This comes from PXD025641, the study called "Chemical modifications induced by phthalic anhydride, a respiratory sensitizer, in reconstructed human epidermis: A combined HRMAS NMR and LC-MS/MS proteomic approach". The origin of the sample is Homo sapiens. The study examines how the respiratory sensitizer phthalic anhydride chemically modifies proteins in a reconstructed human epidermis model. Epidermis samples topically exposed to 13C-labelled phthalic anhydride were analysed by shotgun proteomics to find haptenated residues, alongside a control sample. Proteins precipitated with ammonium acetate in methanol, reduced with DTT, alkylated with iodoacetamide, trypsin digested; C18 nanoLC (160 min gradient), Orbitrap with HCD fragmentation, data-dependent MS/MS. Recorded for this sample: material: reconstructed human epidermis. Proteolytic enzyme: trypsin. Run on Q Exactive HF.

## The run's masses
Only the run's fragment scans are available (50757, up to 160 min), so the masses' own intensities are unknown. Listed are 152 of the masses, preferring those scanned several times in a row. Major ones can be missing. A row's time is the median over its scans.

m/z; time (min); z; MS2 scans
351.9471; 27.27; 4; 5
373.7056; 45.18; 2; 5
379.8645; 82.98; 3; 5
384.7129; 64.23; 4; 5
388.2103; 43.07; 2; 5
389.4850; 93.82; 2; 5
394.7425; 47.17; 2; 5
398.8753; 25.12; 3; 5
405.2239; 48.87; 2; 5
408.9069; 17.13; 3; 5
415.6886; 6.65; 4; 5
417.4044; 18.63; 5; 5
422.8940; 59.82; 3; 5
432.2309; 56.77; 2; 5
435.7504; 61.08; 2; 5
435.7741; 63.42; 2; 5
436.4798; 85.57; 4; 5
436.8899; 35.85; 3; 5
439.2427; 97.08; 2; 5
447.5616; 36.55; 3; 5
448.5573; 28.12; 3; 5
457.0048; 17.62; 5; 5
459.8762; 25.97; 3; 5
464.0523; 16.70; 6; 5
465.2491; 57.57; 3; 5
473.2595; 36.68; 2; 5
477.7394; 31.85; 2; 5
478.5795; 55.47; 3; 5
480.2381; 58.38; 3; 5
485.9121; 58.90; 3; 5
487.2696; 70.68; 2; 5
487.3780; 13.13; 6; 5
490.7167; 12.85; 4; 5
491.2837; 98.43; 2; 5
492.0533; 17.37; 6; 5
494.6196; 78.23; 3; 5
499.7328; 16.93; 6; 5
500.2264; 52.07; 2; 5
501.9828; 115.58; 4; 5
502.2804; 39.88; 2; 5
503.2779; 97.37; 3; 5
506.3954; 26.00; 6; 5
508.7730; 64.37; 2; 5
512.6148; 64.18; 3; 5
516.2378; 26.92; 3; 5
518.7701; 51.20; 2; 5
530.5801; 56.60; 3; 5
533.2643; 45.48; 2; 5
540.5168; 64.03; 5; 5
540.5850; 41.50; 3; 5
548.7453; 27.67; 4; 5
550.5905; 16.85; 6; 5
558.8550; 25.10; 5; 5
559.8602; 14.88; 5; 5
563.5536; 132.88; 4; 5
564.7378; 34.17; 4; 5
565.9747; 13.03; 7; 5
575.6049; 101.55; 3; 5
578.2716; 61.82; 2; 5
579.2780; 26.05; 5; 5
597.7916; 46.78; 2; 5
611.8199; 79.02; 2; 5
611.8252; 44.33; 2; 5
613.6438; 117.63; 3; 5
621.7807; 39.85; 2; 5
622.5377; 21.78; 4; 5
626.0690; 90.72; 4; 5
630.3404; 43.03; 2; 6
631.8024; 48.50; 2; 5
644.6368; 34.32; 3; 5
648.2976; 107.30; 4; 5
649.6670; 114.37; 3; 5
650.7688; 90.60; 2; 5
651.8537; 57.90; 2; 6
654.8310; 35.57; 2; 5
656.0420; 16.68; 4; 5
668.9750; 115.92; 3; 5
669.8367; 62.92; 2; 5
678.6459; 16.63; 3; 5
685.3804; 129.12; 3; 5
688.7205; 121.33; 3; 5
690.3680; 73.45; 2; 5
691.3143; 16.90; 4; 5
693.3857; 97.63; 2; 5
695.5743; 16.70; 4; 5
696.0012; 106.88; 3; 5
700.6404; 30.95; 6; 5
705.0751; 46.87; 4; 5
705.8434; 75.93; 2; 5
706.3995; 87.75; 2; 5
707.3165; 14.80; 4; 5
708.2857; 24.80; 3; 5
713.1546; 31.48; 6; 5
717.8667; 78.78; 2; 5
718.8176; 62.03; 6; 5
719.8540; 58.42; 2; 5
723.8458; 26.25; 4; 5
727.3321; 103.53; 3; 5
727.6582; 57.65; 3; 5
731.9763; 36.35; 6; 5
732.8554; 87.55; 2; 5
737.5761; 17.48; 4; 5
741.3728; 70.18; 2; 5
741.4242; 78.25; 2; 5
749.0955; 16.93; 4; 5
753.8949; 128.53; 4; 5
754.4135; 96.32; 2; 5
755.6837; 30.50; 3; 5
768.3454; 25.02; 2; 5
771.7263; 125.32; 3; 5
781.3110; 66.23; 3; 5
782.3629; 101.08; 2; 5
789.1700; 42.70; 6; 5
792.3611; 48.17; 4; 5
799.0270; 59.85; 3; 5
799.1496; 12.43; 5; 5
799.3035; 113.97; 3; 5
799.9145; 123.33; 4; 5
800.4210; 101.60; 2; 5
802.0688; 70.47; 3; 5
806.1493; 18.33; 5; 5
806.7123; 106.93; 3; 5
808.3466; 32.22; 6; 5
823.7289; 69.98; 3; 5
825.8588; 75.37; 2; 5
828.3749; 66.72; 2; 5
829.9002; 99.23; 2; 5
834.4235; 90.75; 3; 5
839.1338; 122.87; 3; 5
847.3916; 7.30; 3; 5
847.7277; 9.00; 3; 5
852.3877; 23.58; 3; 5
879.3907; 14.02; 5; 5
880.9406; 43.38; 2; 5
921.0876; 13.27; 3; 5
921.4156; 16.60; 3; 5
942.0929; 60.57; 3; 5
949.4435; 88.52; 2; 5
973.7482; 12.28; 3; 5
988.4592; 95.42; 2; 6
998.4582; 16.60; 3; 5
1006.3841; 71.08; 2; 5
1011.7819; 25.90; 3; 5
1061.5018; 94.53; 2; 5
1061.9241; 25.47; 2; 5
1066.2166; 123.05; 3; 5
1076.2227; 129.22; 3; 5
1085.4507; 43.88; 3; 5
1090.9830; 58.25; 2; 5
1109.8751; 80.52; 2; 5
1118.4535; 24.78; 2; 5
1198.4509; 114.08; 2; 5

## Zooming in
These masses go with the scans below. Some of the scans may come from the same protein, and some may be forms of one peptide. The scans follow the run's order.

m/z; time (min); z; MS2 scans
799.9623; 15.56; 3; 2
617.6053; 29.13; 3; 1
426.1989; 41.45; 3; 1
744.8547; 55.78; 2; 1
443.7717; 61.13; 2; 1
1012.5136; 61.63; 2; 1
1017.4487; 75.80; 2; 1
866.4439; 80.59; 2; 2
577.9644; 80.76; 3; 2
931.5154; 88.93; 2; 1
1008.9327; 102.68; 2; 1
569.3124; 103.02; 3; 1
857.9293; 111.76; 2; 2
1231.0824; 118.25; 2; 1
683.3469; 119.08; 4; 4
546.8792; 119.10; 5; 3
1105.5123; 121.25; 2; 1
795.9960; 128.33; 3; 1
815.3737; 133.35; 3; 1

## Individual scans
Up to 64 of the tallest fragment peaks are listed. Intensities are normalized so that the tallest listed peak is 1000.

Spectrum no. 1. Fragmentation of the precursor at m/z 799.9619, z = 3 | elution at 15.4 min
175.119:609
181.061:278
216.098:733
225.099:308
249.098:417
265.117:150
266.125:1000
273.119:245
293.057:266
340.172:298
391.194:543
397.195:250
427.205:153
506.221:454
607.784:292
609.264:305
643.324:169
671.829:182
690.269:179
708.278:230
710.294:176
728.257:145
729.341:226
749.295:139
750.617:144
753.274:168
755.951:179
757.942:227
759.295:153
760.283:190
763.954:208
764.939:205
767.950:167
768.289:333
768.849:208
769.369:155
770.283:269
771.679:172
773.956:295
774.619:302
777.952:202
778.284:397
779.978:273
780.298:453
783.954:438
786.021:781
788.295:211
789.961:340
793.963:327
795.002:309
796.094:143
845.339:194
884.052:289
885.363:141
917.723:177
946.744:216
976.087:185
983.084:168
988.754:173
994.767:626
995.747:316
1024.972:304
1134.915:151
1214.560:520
Matched peaks: no ion series assigned
Best hit: no confident match

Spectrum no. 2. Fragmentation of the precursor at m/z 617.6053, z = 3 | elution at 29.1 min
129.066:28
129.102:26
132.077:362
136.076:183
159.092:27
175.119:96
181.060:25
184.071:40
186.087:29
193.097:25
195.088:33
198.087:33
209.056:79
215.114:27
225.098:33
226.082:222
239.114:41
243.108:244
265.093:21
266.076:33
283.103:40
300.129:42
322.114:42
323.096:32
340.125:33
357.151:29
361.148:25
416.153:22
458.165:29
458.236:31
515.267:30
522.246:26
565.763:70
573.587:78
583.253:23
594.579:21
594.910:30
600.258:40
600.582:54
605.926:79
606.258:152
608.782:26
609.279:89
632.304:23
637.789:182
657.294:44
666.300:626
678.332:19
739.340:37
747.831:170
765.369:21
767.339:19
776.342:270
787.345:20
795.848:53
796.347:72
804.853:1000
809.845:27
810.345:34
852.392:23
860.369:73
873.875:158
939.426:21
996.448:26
Matched peaks:
136.076  immonium Y
175.119  y1
186.087  internal QG
215.114  a2
225.098  b2-H2O
226.082  b2-NH3
243.108  b2
283.103  b3-NH3
300.129  b3
340.125  b4-NH3
357.151  b4
515.267  y5-NH3
522.246  y10++
565.763  y11++
609.279  y12++
637.789  y13++
657.294  y14-H2O++
666.300  y14++
678.332  y6-NH3
747.831  y15++
765.369  y7-NH3
767.339  y16-H2O++
776.342  y16++
795.848  y17-H2O++
796.347  y17-NH3++
804.853  y17++
852.392  y8-NH3
860.369  y18-NH3++
939.426  y9-NH3
Best hit: NQGGYGGSSSSSSYGSGRR, 99%
From: Heterogeneous nuclear ribonucleoprotein A1 (HNRNPA1, P09651) (or a close relative)

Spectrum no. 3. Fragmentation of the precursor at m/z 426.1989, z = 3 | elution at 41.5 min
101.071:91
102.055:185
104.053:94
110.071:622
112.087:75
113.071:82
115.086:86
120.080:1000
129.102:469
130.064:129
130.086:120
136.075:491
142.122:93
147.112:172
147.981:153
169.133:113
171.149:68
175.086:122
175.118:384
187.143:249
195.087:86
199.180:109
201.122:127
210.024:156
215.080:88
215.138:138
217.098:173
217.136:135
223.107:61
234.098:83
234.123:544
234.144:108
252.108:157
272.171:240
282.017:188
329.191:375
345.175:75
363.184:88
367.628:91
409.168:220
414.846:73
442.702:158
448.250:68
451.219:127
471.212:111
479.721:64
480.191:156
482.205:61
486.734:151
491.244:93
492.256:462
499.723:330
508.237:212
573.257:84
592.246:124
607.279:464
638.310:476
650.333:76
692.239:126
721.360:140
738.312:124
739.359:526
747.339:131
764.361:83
Matched peaks:
110.071  immonium H
112.087  immonium R-NH3
120.080  immonium F
136.075  immonium Y
175.118  y1
195.087  internal GH
234.123  a2
252.108  internal GGH
272.171  y2
329.191  y3
442.702  y7-NH3++
451.219  y7++
471.212  y8-NH3++
479.721  y8++
492.256  y4
499.723  y9-NH3++
508.237  y9++
573.257  y10-NH3++
607.279  y5
747.339  y6-NH3
764.361  y6
Best hit: NFGGHR(cit)DYGPR, 90%
From: TATA-binding protein-associated factor 2N (TAF15, Q92804)

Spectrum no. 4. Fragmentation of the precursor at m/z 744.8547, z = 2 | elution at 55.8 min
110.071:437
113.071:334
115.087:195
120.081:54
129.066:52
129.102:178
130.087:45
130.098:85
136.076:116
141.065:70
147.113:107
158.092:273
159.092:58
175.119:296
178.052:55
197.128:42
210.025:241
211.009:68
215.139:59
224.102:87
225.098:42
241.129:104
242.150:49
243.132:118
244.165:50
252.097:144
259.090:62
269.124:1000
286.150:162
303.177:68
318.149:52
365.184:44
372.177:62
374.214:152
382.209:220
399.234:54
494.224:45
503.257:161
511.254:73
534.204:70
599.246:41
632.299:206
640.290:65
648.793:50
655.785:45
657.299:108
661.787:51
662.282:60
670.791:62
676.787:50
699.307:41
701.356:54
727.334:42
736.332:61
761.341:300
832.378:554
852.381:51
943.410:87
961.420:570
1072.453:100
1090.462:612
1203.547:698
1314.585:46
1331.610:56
Matched peaks:
130.098  a1
158.092  y1-NH3
175.119  y1
215.139  internal LE-CO
242.150  internal QL
243.132  internal LE
259.090  internal EE
269.124  b2-NH3
286.150  b2
303.177  y2
372.177  internal LEE
374.214  y3
382.209  b3-NH3
399.234  b3
503.257  y4
511.254  b4-NH3
632.299  y5
640.290  b5-NH3
648.793  b11-H2O++
657.299  y11-H2O++
736.332  p-NH3++
761.341  y6
832.378  y7
943.410  y8-H2O
961.420  y8
1072.453  y9-H2O
1090.462  y9
1203.547  y10
1314.585  b11
1331.610  y11
Best hit: R(cit)QLEEAEEEAQR, 90%
From: Myosin-9 (MYH9, P35579)

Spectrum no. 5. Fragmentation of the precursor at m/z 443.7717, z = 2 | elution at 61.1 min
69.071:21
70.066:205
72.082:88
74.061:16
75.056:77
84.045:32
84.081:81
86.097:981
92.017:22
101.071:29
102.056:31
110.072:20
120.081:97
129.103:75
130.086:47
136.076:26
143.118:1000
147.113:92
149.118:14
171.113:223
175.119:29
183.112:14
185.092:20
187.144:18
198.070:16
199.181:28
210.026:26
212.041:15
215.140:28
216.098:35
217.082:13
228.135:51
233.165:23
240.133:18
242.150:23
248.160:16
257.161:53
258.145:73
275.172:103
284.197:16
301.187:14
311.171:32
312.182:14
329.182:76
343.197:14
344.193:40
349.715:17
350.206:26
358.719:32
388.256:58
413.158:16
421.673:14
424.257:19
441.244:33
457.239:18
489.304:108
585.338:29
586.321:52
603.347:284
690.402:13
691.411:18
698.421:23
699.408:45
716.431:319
Matched peaks:
74.061  immonium T
84.045  immonium Q-NH3
84.081  immonium K-NH3
86.097  immonium L/I
101.071  immonium Q
129.103  y1-H2O
130.086  y1-NH3
143.118  a2
147.113  y1
171.113  b2
187.144  internal TL-CO
215.140  internal TL
216.098  internal NT
228.135  internal IN
242.150  internal LQ
257.161  y2-H2O
258.145  y2-NH3
275.172  y2
284.197  b3
311.171  internal INT-H2O
329.182  internal INT
343.197  internal TLQ
349.715  y6-H2O++
350.206  y6-NH3++
358.719  y6++
388.256  y3
457.239  internal NTLQ
489.304  y4
585.338  y5-H2O
586.321  y5-NH3
603.347  y5
698.421  y6-H2O
699.408  y6-NH3
716.431  y6
Best hit: GIINTLQK, 99%
From: Beta-defensin 103 (DEFB103A, P81534)

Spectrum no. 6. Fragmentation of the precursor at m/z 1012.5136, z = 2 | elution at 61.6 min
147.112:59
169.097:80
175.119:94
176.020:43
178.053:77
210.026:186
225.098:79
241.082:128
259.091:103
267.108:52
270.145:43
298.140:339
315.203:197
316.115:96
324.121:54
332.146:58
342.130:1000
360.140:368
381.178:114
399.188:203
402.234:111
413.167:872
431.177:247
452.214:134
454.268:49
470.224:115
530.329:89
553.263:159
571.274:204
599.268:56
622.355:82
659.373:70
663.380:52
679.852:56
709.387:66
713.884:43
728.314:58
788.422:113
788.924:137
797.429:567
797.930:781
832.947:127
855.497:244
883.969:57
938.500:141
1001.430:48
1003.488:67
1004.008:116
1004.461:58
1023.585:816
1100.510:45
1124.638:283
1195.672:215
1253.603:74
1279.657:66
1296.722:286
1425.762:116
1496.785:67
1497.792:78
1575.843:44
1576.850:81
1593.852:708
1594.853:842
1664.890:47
Matched peaks:
147.112  y1
169.097  internal AP
241.082  b2-H2O
259.091  b2
270.145  internal TAP
298.140  internal PAE
315.203  y3
332.146  a3
342.130  b3-H2O
360.140  b3
399.188  internal ETAP
402.234  y4
413.167  b4-H2O
431.177  b4
454.268  internal PVEK
470.224  internal PAETA
530.329  y5
571.274  a6
599.268  b6
622.355  internal PAPVEK
659.373  y6
728.314  b7
788.422  y16-H2O++
788.924  y16-NH3++
797.429  y16++
797.930  y16++ isotope
832.947  y17++
855.497  y8
1004.008  p-NH3++
1023.585  y10
1124.638  y11
1195.672  y12
1296.722  y13
1425.762  y14
1496.785  y15
1497.792  y15 isotope
1575.843  y16-H2O
1576.850  y16-H2O isotope
1593.852  y16
1594.853  y16 isotope
1664.890  y17
Best hit: (ac)-SETAPAETATPAPVEKSPAK, 99%
From: Histone H1.5 (H1-5, P16401)

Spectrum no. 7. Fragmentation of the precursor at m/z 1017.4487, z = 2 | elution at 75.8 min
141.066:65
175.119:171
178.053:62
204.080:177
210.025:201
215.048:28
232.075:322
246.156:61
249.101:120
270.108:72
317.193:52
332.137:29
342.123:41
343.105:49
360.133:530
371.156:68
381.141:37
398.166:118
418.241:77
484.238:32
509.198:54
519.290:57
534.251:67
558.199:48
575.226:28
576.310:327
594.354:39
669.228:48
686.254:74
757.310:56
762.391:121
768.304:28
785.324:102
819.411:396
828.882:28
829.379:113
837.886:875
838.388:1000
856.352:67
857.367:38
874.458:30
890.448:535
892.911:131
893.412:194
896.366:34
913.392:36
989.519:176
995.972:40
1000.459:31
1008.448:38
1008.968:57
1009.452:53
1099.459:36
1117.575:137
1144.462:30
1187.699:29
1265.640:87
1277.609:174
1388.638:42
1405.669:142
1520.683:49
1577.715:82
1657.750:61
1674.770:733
Matched peaks:
175.119  y1
204.080  a2
232.075  b2
246.156  y2
270.108  internal PGD
317.193  y3
332.137  a3
342.123  b3-H2O
343.105  b3-NH3
360.133  b3
398.166  internal QPGD
418.241  y4
519.290  y5
558.199  internal PGDQC(cam)
576.310  y6
686.254  internal PGDQC(cam)Q
762.391  y7
819.411  y8
828.882  y16-H2O++
829.379  y16-NH3++
837.886  y16++
838.388  y16++ isotope
890.448  y9
892.911  y17-H2O++
893.412  y17-H2O++ isotope
989.519  y10
1008.448  p-H2O++
1117.575  y11
1144.462  b10
1277.609  y12
1388.638  y13-NH3
1405.669  y13
1520.683  y14
1577.715  y15
1657.750  y16-NH3
1674.770  y16
Best hit: C(cam)AQPGDQC(cam)QVAGWGTTAAR, 99%
From: Kallikrein-10 (KLK10, O43240)

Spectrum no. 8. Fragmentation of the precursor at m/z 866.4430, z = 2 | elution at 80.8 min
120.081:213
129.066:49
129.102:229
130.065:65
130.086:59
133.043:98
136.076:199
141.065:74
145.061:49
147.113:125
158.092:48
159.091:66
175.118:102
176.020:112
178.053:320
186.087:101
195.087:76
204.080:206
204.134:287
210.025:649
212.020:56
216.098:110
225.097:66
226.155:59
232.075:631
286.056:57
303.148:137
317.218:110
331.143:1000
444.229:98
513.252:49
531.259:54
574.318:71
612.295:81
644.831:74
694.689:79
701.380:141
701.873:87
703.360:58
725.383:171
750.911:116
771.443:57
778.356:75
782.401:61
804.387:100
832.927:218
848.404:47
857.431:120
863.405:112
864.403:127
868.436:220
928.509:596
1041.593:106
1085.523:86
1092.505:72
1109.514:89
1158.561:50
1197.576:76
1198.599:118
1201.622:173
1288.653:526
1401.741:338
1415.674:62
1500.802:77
Matched peaks:
129.102  y1-H2O
130.086  y1-NH3
133.043  a1
147.113  y1
204.080  a2
204.134  y2
226.155  internal PK
232.075  b2
303.148  a3
317.218  y3
331.143  b3
444.229  b4
513.252  b5-H2O
531.259  b5
574.318  y5
612.295  internal PKEEQ
644.831  y11++
701.380  y12++
703.360  y6
725.383  internal PKEEQI
750.911  y13++
857.431  p-H2O++
928.509  y8
1041.593  y9
1158.561  b10
1201.622  y10
1288.653  y11
1401.741  y12
1415.674  b12
1500.802  y13
Best hit: C(cam)AVLSC(cam)LPKEEQIGK, 99%
From: Beta-defensin 103 (DEFB103A, P81534)

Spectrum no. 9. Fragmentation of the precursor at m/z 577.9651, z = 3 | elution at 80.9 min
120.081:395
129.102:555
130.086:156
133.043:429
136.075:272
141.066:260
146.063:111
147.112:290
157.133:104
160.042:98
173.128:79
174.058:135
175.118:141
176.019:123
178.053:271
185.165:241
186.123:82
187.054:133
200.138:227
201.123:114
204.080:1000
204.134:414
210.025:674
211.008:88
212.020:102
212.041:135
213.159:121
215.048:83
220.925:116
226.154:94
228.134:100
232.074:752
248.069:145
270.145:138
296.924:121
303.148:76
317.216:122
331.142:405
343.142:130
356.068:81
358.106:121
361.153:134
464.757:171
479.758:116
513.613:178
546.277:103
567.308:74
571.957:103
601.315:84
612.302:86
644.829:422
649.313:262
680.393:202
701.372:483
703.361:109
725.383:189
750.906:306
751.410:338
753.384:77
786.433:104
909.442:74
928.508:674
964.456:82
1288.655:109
The same neutral mass as scan 8, in a different charge state and at about the same time. The peaks in common include scan 8's y2, y3, y6, y8, y11, y11++, y12++ and y13++.
Matched peaks:
129.102  y1-H2O
130.086  y1-NH3
133.043  a1
147.112  y1
173.128  internal LS-CO
185.165  internal VL-CO
186.123  y2-H2O
201.123  internal LS
204.080  a2
204.134  y2
213.159  internal VL
226.154  internal PK
232.074  b2
248.069  internal SC(cam)
303.148  a3
317.216  y3
331.142  b3
343.142  internal LSC(cam)-H2O
361.153  internal LSC(cam)
464.757  y8++
571.957  p-H2O+++
601.315  y10++
612.302  internal PKEEQ
644.829  y11++
701.372  y12++
703.361  y6
725.383  internal PKEEQI
750.906  y13++
751.410  y13++ isotope
928.508  y8
1288.655  y11
Best hit: C(cam)AVLSC(cam)LPKEEQIGK, 99%
From: Beta-defensin 103 (DEFB103A, P81534)

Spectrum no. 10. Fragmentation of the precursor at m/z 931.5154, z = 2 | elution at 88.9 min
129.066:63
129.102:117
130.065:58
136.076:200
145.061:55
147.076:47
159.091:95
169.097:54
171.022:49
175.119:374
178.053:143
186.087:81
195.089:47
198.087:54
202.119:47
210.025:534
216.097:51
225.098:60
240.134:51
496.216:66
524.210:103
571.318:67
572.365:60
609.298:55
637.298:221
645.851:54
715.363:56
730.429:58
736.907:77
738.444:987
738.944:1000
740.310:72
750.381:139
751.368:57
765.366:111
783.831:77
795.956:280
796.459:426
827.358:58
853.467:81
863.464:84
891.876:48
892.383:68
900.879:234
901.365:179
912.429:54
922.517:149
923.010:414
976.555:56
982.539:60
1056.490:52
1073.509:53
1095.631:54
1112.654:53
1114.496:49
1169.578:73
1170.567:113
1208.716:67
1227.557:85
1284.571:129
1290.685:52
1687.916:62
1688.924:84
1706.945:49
Matched peaks:
129.102  a2
175.119  y1
186.087  internal QG
496.216  a5
524.210  b5
572.365  y4
609.298  a6
637.298  b6
645.851  b12++
738.444  y12++
738.944  y12++ isotope
750.381  b7
795.956  y13++
796.459  y13++ isotope
853.467  y14++
863.464  b8
922.517  p-H2O++
923.010  p-NH3++
976.555  b9
982.539  y8-NH3
1095.631  y9-NH3
1112.654  y9
1208.716  y10-NH3
1290.685  b12
1687.916  b15
1688.924  y14-NH3
Best hit: VGDDHLLLLQGEQLRR, 99%
From: Kallikrein-10 (KLK10, O43240)

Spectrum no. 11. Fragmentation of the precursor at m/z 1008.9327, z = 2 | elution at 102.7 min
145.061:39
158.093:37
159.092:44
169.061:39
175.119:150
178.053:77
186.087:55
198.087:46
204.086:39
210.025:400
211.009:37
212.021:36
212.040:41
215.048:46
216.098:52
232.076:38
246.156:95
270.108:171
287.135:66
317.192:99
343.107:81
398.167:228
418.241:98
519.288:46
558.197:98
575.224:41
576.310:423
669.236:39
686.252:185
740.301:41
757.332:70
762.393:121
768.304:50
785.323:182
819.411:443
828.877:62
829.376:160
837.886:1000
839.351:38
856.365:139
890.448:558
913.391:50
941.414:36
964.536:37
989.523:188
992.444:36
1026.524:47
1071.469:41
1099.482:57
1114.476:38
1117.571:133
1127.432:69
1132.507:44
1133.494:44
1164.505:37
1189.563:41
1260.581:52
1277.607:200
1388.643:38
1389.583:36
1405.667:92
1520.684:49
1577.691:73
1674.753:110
Relative to scan 7, this peptide measures about 17.03 Da lighter. Recurring here: that scan's y9, y10, y11, y12, y13, y14, y16 and y16++. Moved by the same mass: that scan's b2 to 215.048, b3 to 343.107, b10 to 1127.432.
Matched peaks:
158.093  y1-NH3
159.092  immonium W
175.119  y1
215.048  b2
246.156  y2
270.108  internal PGD
317.192  y3
343.107  b3
398.167  internal QPGD
418.241  y4
519.288  y5
558.197  internal PGDQC(cam)
576.310  y6
686.252  internal PGDQC(cam)Q
762.393  y7
819.411  y8
828.877  y16-H2O++
829.376  y16-NH3++
837.886  y16++
890.448  y9
989.523  y10
1117.571  y11
1127.432  b10
1260.581  y12-NH3
1277.607  y12
1388.643  y13-NH3
1405.667  y13
1520.684  y14
1674.753  y16
Best hit: C(pyrocam)AQPGDQC(cam)QVAGWGTTAAR, 75%; alternatively something else, 25%
From: Kallikrein-10 (KLK10, O43240), if the peptide is right

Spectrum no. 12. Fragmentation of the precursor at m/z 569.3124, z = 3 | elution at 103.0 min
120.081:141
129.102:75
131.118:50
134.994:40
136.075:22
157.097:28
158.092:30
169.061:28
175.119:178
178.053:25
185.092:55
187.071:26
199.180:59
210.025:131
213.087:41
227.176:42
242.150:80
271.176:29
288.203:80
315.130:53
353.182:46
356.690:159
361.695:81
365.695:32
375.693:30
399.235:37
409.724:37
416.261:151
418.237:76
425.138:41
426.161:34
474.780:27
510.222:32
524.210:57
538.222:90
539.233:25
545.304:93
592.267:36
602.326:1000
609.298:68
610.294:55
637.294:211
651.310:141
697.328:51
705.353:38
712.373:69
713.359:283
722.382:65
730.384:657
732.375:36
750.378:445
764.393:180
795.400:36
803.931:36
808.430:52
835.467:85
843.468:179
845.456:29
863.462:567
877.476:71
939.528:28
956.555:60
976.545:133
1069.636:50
Against scan 10, the neutral mass is about 156.10 Da lighter. Recurring here: that scan's b5, b6, b7, b8, b9 and y1. Moved by the same mass: that scan's y4 to 416.261 (y3 here), y9 to 956.555 (y8 here).
Matched peaks:
129.102  a2
157.097  b2
158.092  y1-NH3
169.061  internal GE-H2O
175.119  y1
187.071  internal GE
199.180  internal LL-CO
227.176  internal LL
242.150  internal LQ
271.176  y2-NH3
288.203  y2
315.130  internal QGE
356.690  y6-H2O++
365.695  y6++
375.693  b7++
399.235  y3-NH3
416.261  y3
425.138  internal GDDH
524.210  b5
545.304  y4
602.326  y5
609.298  a6
637.294  b6
712.373  y6-H2O
713.359  y6-NH3
722.382  a7
730.384  y6
750.378  b7
803.931  y14++
835.467  a8
843.468  y7
845.456  b8-H2O
863.462  b8
939.528  y8-NH3
956.555  y8
976.545  b9
1069.636  y9
Best hit: VGDDHLLLLQGEQLR, 99%
From: Kallikrein-10 (KLK10, O43240)

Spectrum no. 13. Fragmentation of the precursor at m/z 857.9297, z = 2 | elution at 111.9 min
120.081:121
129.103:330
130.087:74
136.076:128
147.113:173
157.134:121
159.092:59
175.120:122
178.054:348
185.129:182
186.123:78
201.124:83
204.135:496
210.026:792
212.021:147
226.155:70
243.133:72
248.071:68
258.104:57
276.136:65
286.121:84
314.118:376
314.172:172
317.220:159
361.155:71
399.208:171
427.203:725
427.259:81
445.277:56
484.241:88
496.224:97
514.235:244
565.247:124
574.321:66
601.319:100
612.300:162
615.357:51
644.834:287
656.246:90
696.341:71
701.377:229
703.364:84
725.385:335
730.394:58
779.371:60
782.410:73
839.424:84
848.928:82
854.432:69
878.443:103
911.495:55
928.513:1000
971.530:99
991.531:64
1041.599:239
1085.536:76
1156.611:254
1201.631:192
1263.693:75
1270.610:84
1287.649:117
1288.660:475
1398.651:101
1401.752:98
Compared with scan 8, the neutral mass is about 17.03 Da lighter. Recurring here: scan 8's y6, y8, y9, y10, y11, y11++, y12 and y12++. Shifted by that mass: that scan's b3 to 314.118, b4 to 427.203, b5 to 514.235, b12 to 1398.651.
Matched peaks:
129.103  y1-H2O
130.087  y1-NH3
147.113  y1
186.123  y2-H2O
201.124  internal LS
204.135  y2
226.155  internal PK
248.071  internal SC(cam)
286.121  a3
314.118  b3
317.220  y3
361.155  internal LSC(cam)
399.208  a4
427.203  b4
445.277  y4
484.241  internal PKEE
496.224  b5-H2O
514.235  b5
574.321  y5
601.319  y10++
612.300  internal PKEEQ
644.834  y11++
701.377  y12++
703.364  y6
725.385  internal PKEEQI
848.928  p-H2O++
911.495  y8-NH3
928.513  y8
1041.599  y9
1201.631  y10
1288.660  y11
1398.651  b12
1401.752  y12
Best hit: C(pyrocam)AVLSC(cam)LPKEEQIGK, 70%; alternatively something else, 30%
From: Beta-defensin 103 (DEFB103A, P81534), if the peptide is right

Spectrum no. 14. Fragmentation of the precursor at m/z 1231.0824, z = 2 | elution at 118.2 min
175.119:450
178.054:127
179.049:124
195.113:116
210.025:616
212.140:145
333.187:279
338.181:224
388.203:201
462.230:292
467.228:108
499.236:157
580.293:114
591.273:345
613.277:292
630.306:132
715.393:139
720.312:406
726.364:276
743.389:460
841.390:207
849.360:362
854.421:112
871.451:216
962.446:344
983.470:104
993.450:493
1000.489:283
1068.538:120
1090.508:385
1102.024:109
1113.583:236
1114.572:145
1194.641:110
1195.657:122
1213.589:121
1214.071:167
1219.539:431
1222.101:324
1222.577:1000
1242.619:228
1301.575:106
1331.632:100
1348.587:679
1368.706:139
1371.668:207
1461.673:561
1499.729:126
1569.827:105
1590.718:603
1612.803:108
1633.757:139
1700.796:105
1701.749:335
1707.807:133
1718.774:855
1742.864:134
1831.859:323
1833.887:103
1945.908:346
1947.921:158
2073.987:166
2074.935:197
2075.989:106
Matched peaks:
175.119  y1
333.187  y3
388.203  b3
462.230  y4
499.236  b4-NH3
591.273  y5
613.277  b5-NH3
630.306  b5
715.393  a6
720.312  y6
726.364  b6-NH3
743.389  b6
849.360  y7
854.421  b7-NH3
871.451  b7
962.446  y8
983.470  b8-NH3
1000.489  b8
1090.508  y9
1113.583  b9
1219.539  y10
1222.577  p-NH3++
1242.619  b10
1348.587  y11
1371.668  b11
1461.673  y12
1499.729  b12
1590.718  y13
1612.803  b13
1701.749  y14-NH3
1718.774  y14
1831.859  y15
1945.908  y16
2073.987  y17
Best hit: KMQQNIQELEEQLEEEESAR, 99%
From: Myosin-9 (MYH9, P35579)

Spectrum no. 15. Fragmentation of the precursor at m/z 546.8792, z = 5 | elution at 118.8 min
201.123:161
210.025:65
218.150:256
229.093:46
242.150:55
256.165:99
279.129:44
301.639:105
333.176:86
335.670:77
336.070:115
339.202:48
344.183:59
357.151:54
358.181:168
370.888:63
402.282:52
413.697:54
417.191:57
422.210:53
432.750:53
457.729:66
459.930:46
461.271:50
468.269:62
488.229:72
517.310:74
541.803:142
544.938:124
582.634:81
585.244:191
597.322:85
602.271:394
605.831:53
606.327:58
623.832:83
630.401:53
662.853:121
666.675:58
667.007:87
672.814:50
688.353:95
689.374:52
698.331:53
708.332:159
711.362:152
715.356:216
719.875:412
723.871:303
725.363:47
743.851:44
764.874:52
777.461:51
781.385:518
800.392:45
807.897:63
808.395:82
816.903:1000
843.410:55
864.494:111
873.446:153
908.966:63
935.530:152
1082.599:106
Matched peaks:
201.123  a2
457.729  y7++
544.938  y14+++
715.356  y12-H2O++
800.392  b7
807.897  b15-H2O++
808.395  b15-NH3++
816.903  b15++
843.410  y15-H2O++
873.446  b16++
908.966  b17++
Best hit: DLLHFSSQVAQGMAFLASKNC(cam)IHR, 35%; alternatively TVTINTEQKVSDFYDIEERLGSGK picked at isotope +1, 15%; alternatively something else, 50%
From: Macrophage colony-stimulating factor 1 receptor (CSF1R, P07333), if the peptide is right

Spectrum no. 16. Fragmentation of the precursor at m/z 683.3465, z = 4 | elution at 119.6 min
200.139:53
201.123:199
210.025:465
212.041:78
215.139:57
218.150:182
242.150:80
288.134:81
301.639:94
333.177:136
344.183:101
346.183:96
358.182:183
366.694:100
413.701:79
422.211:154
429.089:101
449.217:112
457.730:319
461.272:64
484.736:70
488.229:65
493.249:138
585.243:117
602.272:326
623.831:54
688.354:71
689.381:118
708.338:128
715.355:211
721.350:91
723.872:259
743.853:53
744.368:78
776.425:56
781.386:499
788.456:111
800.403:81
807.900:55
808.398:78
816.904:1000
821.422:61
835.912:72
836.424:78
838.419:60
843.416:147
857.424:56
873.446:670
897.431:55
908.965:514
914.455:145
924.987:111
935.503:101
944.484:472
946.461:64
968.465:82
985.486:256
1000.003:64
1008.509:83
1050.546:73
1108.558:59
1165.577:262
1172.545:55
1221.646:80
Matched peaks:
201.123  a2
449.217  y7-NH3++
457.730  y7++
484.736  y8-NH3++
493.249  y8++
715.355  y12-H2O++
744.368  y13-NH3++
800.403  b7
807.900  b15-H2O++
808.398  b15-NH3++
816.904  b15++
843.416  y15-H2O++
873.446  b16++
897.431  y7-NH3
908.965  b17++
914.455  y7
968.465  y8-NH3
985.486  y8
Best hit: DLLHFSSQVAQGMAFLASKNC(cam)IHR, 60%; alternatively something else, 40%
From: Macrophage colony-stimulating factor 1 receptor (CSF1R, P07333), if the peptide is right

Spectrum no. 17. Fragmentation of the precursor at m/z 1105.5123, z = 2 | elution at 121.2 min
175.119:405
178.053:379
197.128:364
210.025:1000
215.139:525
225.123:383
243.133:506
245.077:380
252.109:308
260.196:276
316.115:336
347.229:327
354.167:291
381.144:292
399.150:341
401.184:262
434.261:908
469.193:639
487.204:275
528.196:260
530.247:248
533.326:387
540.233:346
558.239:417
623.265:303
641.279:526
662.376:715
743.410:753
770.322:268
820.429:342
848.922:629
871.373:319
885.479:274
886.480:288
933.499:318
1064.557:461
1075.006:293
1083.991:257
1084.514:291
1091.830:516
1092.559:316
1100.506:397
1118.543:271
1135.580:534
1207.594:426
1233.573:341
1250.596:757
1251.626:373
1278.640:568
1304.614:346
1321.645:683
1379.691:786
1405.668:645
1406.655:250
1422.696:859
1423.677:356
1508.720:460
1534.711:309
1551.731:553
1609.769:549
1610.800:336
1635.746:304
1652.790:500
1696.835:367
Matched peaks:
215.139  a2
225.123  b2-H2O
243.133  b2
245.077  internal ED
260.196  y2
316.115  internal EDA
347.229  y3
354.167  b3-H2O
434.261  y4
469.193  b4-H2O
487.204  b4
530.247  a5
533.326  y5
540.233  b5-H2O
558.239  b5
641.279  b6-H2O
662.376  y6
770.322  b7-H2O
871.373  b8-H2O
933.499  y8
1064.557  y9
1118.543  y10-NH3
1135.580  y10
1233.573  y11-NH3
1250.596  y11
1304.614  y12-NH3
1321.645  y12
1405.668  y13-NH3
1422.696  y13
1534.711  y14-NH3
1551.731  y14
1635.746  y15-NH3
1652.790  y15
Best hit: ELEDATETADAMNR(cit)EVSSLK, 99%
From: Myosin-9 (MYH9, P35579)

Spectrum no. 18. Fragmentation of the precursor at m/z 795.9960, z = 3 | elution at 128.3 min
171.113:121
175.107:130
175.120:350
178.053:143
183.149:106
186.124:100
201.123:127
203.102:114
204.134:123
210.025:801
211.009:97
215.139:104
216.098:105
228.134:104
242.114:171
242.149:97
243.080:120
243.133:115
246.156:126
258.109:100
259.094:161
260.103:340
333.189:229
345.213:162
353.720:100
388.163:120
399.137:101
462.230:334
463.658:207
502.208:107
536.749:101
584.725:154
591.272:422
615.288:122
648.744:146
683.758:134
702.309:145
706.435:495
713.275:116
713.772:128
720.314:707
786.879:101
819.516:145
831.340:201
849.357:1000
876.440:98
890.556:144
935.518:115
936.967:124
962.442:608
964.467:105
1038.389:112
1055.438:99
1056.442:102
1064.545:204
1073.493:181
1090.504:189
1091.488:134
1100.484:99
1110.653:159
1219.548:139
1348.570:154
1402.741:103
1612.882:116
Relative to scan 14, the neutral mass is about 75.18 Da lighter. Shared peaks include scan 14's y4, y5, y6, y7, y8, y9, y10 and y11. Shifted by that mass: that scan's b9 to 1038.389 (b8 here).
Matched peaks:
175.120  y1
215.139  internal LE-CO
228.134  internal NI
242.149  internal IQ
243.080  b2-NH3
243.133  internal LE
246.156  y2
258.109  internal EQ
259.094  internal EE
260.103  b2
333.189  y3
388.163  b3
462.230  y4
502.208  b4
536.749  y9-H2O++
591.272  y5
615.288  b5
702.309  y6-H2O
720.314  y6
831.340  y7-H2O
849.357  y7
962.442  y8
1038.389  b8
1055.438  y17-NH3++
1090.504  y9
1219.548  y10
1348.570  y11
Best hit: MQQNIQELEEQLEEEESAR plus an iron(III) ion in place of three protons (+52.911 Da), site not determined, 90%
From: Myosin-9 (MYH9, P35579)

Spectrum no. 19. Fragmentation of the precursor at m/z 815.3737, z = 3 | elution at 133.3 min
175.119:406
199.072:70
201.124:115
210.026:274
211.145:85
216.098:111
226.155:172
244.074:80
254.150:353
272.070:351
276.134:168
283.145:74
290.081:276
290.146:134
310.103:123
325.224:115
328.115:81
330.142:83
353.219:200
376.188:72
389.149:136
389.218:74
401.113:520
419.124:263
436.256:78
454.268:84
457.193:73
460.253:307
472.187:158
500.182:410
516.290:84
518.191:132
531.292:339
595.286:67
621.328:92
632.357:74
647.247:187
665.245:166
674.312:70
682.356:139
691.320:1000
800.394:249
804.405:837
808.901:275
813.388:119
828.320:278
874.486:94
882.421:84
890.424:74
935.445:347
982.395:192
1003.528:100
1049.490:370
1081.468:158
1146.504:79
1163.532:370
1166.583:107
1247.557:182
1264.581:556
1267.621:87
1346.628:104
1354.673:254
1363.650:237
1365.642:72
Matched peaks:
175.119  y1
201.124  internal VT
216.098  internal TN
254.150  internal PGV
272.070  b2-H2O
290.081  b2
290.146  y2
330.142  internal TNN
353.219  internal PGVV
376.188  internal EVF
389.149  internal C(cam)EV
401.113  b3-H2O
419.124  b3
454.268  internal PGVVT
460.253  y4
500.182  b4-H2O
518.191  b4
531.292  y5
647.247  b5-H2O
691.320  y6
800.394  y15-NH3++
804.405  y7
808.901  y15++
828.320  b6
890.424  y16++
935.445  y8
982.395  b8
1049.490  y9
1081.468  b9
1146.504  y10-NH3
1163.532  y10
1247.557  y11-NH3
1264.581  y11
1346.628  y12-NH3
1363.650  y12
Best hit: EC(cam)EVFYPGVVTNNMIC(cam)AGLDR, 99%
From: Kallikrein-10 (KLK10, O43240)

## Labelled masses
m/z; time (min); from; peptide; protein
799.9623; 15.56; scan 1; unassigned; -
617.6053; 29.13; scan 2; NQGGYGGSSSSSSYGSGRR; HNRNPA1 (or a close relative)
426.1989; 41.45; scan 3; NFGGHR(cit)DYGPR; TAF15
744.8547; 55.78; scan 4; R(cit)QLEEAEEEAQR; MYH9
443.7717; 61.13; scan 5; GIINTLQK; DEFB103A
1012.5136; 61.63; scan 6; (ac)-SETAPAETATPAPVEKSPAK; H1-5
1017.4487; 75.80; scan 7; C(cam)AQPGDQC(cam)QVAGWGTTAAR; KLK10
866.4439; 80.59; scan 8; C(cam)AVLSC(cam)LPKEEQIGK; DEFB103A
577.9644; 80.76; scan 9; C(cam)AVLSC(cam)LPKEEQIGK; DEFB103A
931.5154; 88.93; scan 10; VGDDHLLLLQGEQLRR; KLK10
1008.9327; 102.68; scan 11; C(pyrocam)AQPGDQC(cam)QVAGWGTTAAR (uncertain); KLK10, if the peptide is right
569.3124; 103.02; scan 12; VGDDHLLLLQGEQLR; KLK10
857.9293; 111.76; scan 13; C(pyrocam)AVLSC(cam)LPKEEQIGK (uncertain); DEFB103A, if the peptide is right
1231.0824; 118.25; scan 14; KMQQNIQELEEQLEEEESAR; MYH9
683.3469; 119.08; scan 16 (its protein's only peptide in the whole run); DLLHFSSQVAQGMAFLASKNC(cam)IHR (uncertain); CSF1R, if the peptide is right (rests on one peptide)
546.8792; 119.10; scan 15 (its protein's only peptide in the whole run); DLLHFSSQVAQGMAFLASKNC(cam)IHR (only a guess); CSF1R, if the peptide is right (rests on one peptide)
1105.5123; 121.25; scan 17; ELEDATETADAMNR(cit)EVSSLK; MYH9
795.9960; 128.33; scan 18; MQQNIQELEEQLEEEESAR plus an iron(III) ion in place of three protons (+52.911 Da), site not determined; MYH9
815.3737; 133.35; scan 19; EC(cam)EVFYPGVVTNNMIC(cam)AGLDR; KLK10

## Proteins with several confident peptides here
- Scans 4, 14, 17 and 18: 4 peptides of Myosin-9 (MYH9, P35579). These scans cover residues 940-959, 1877-1888 and 1899-1918 of its 1960 residues.
- Scans 5, 8 and 9: 2 peptides of Beta-defensin 103 (DEFB103A, P81534). These scans cover residues 23-30 and 40-54 of its 67 residues. Scan 13 may belong here too.
- Scans 7, 10, 12 and 19: 4 peptides of Kallikrein-10 (KLK10, O43240). These scans cover residues 96-111, 162-180 and 200-220 of its 276 residues. Scan 11 may belong here too.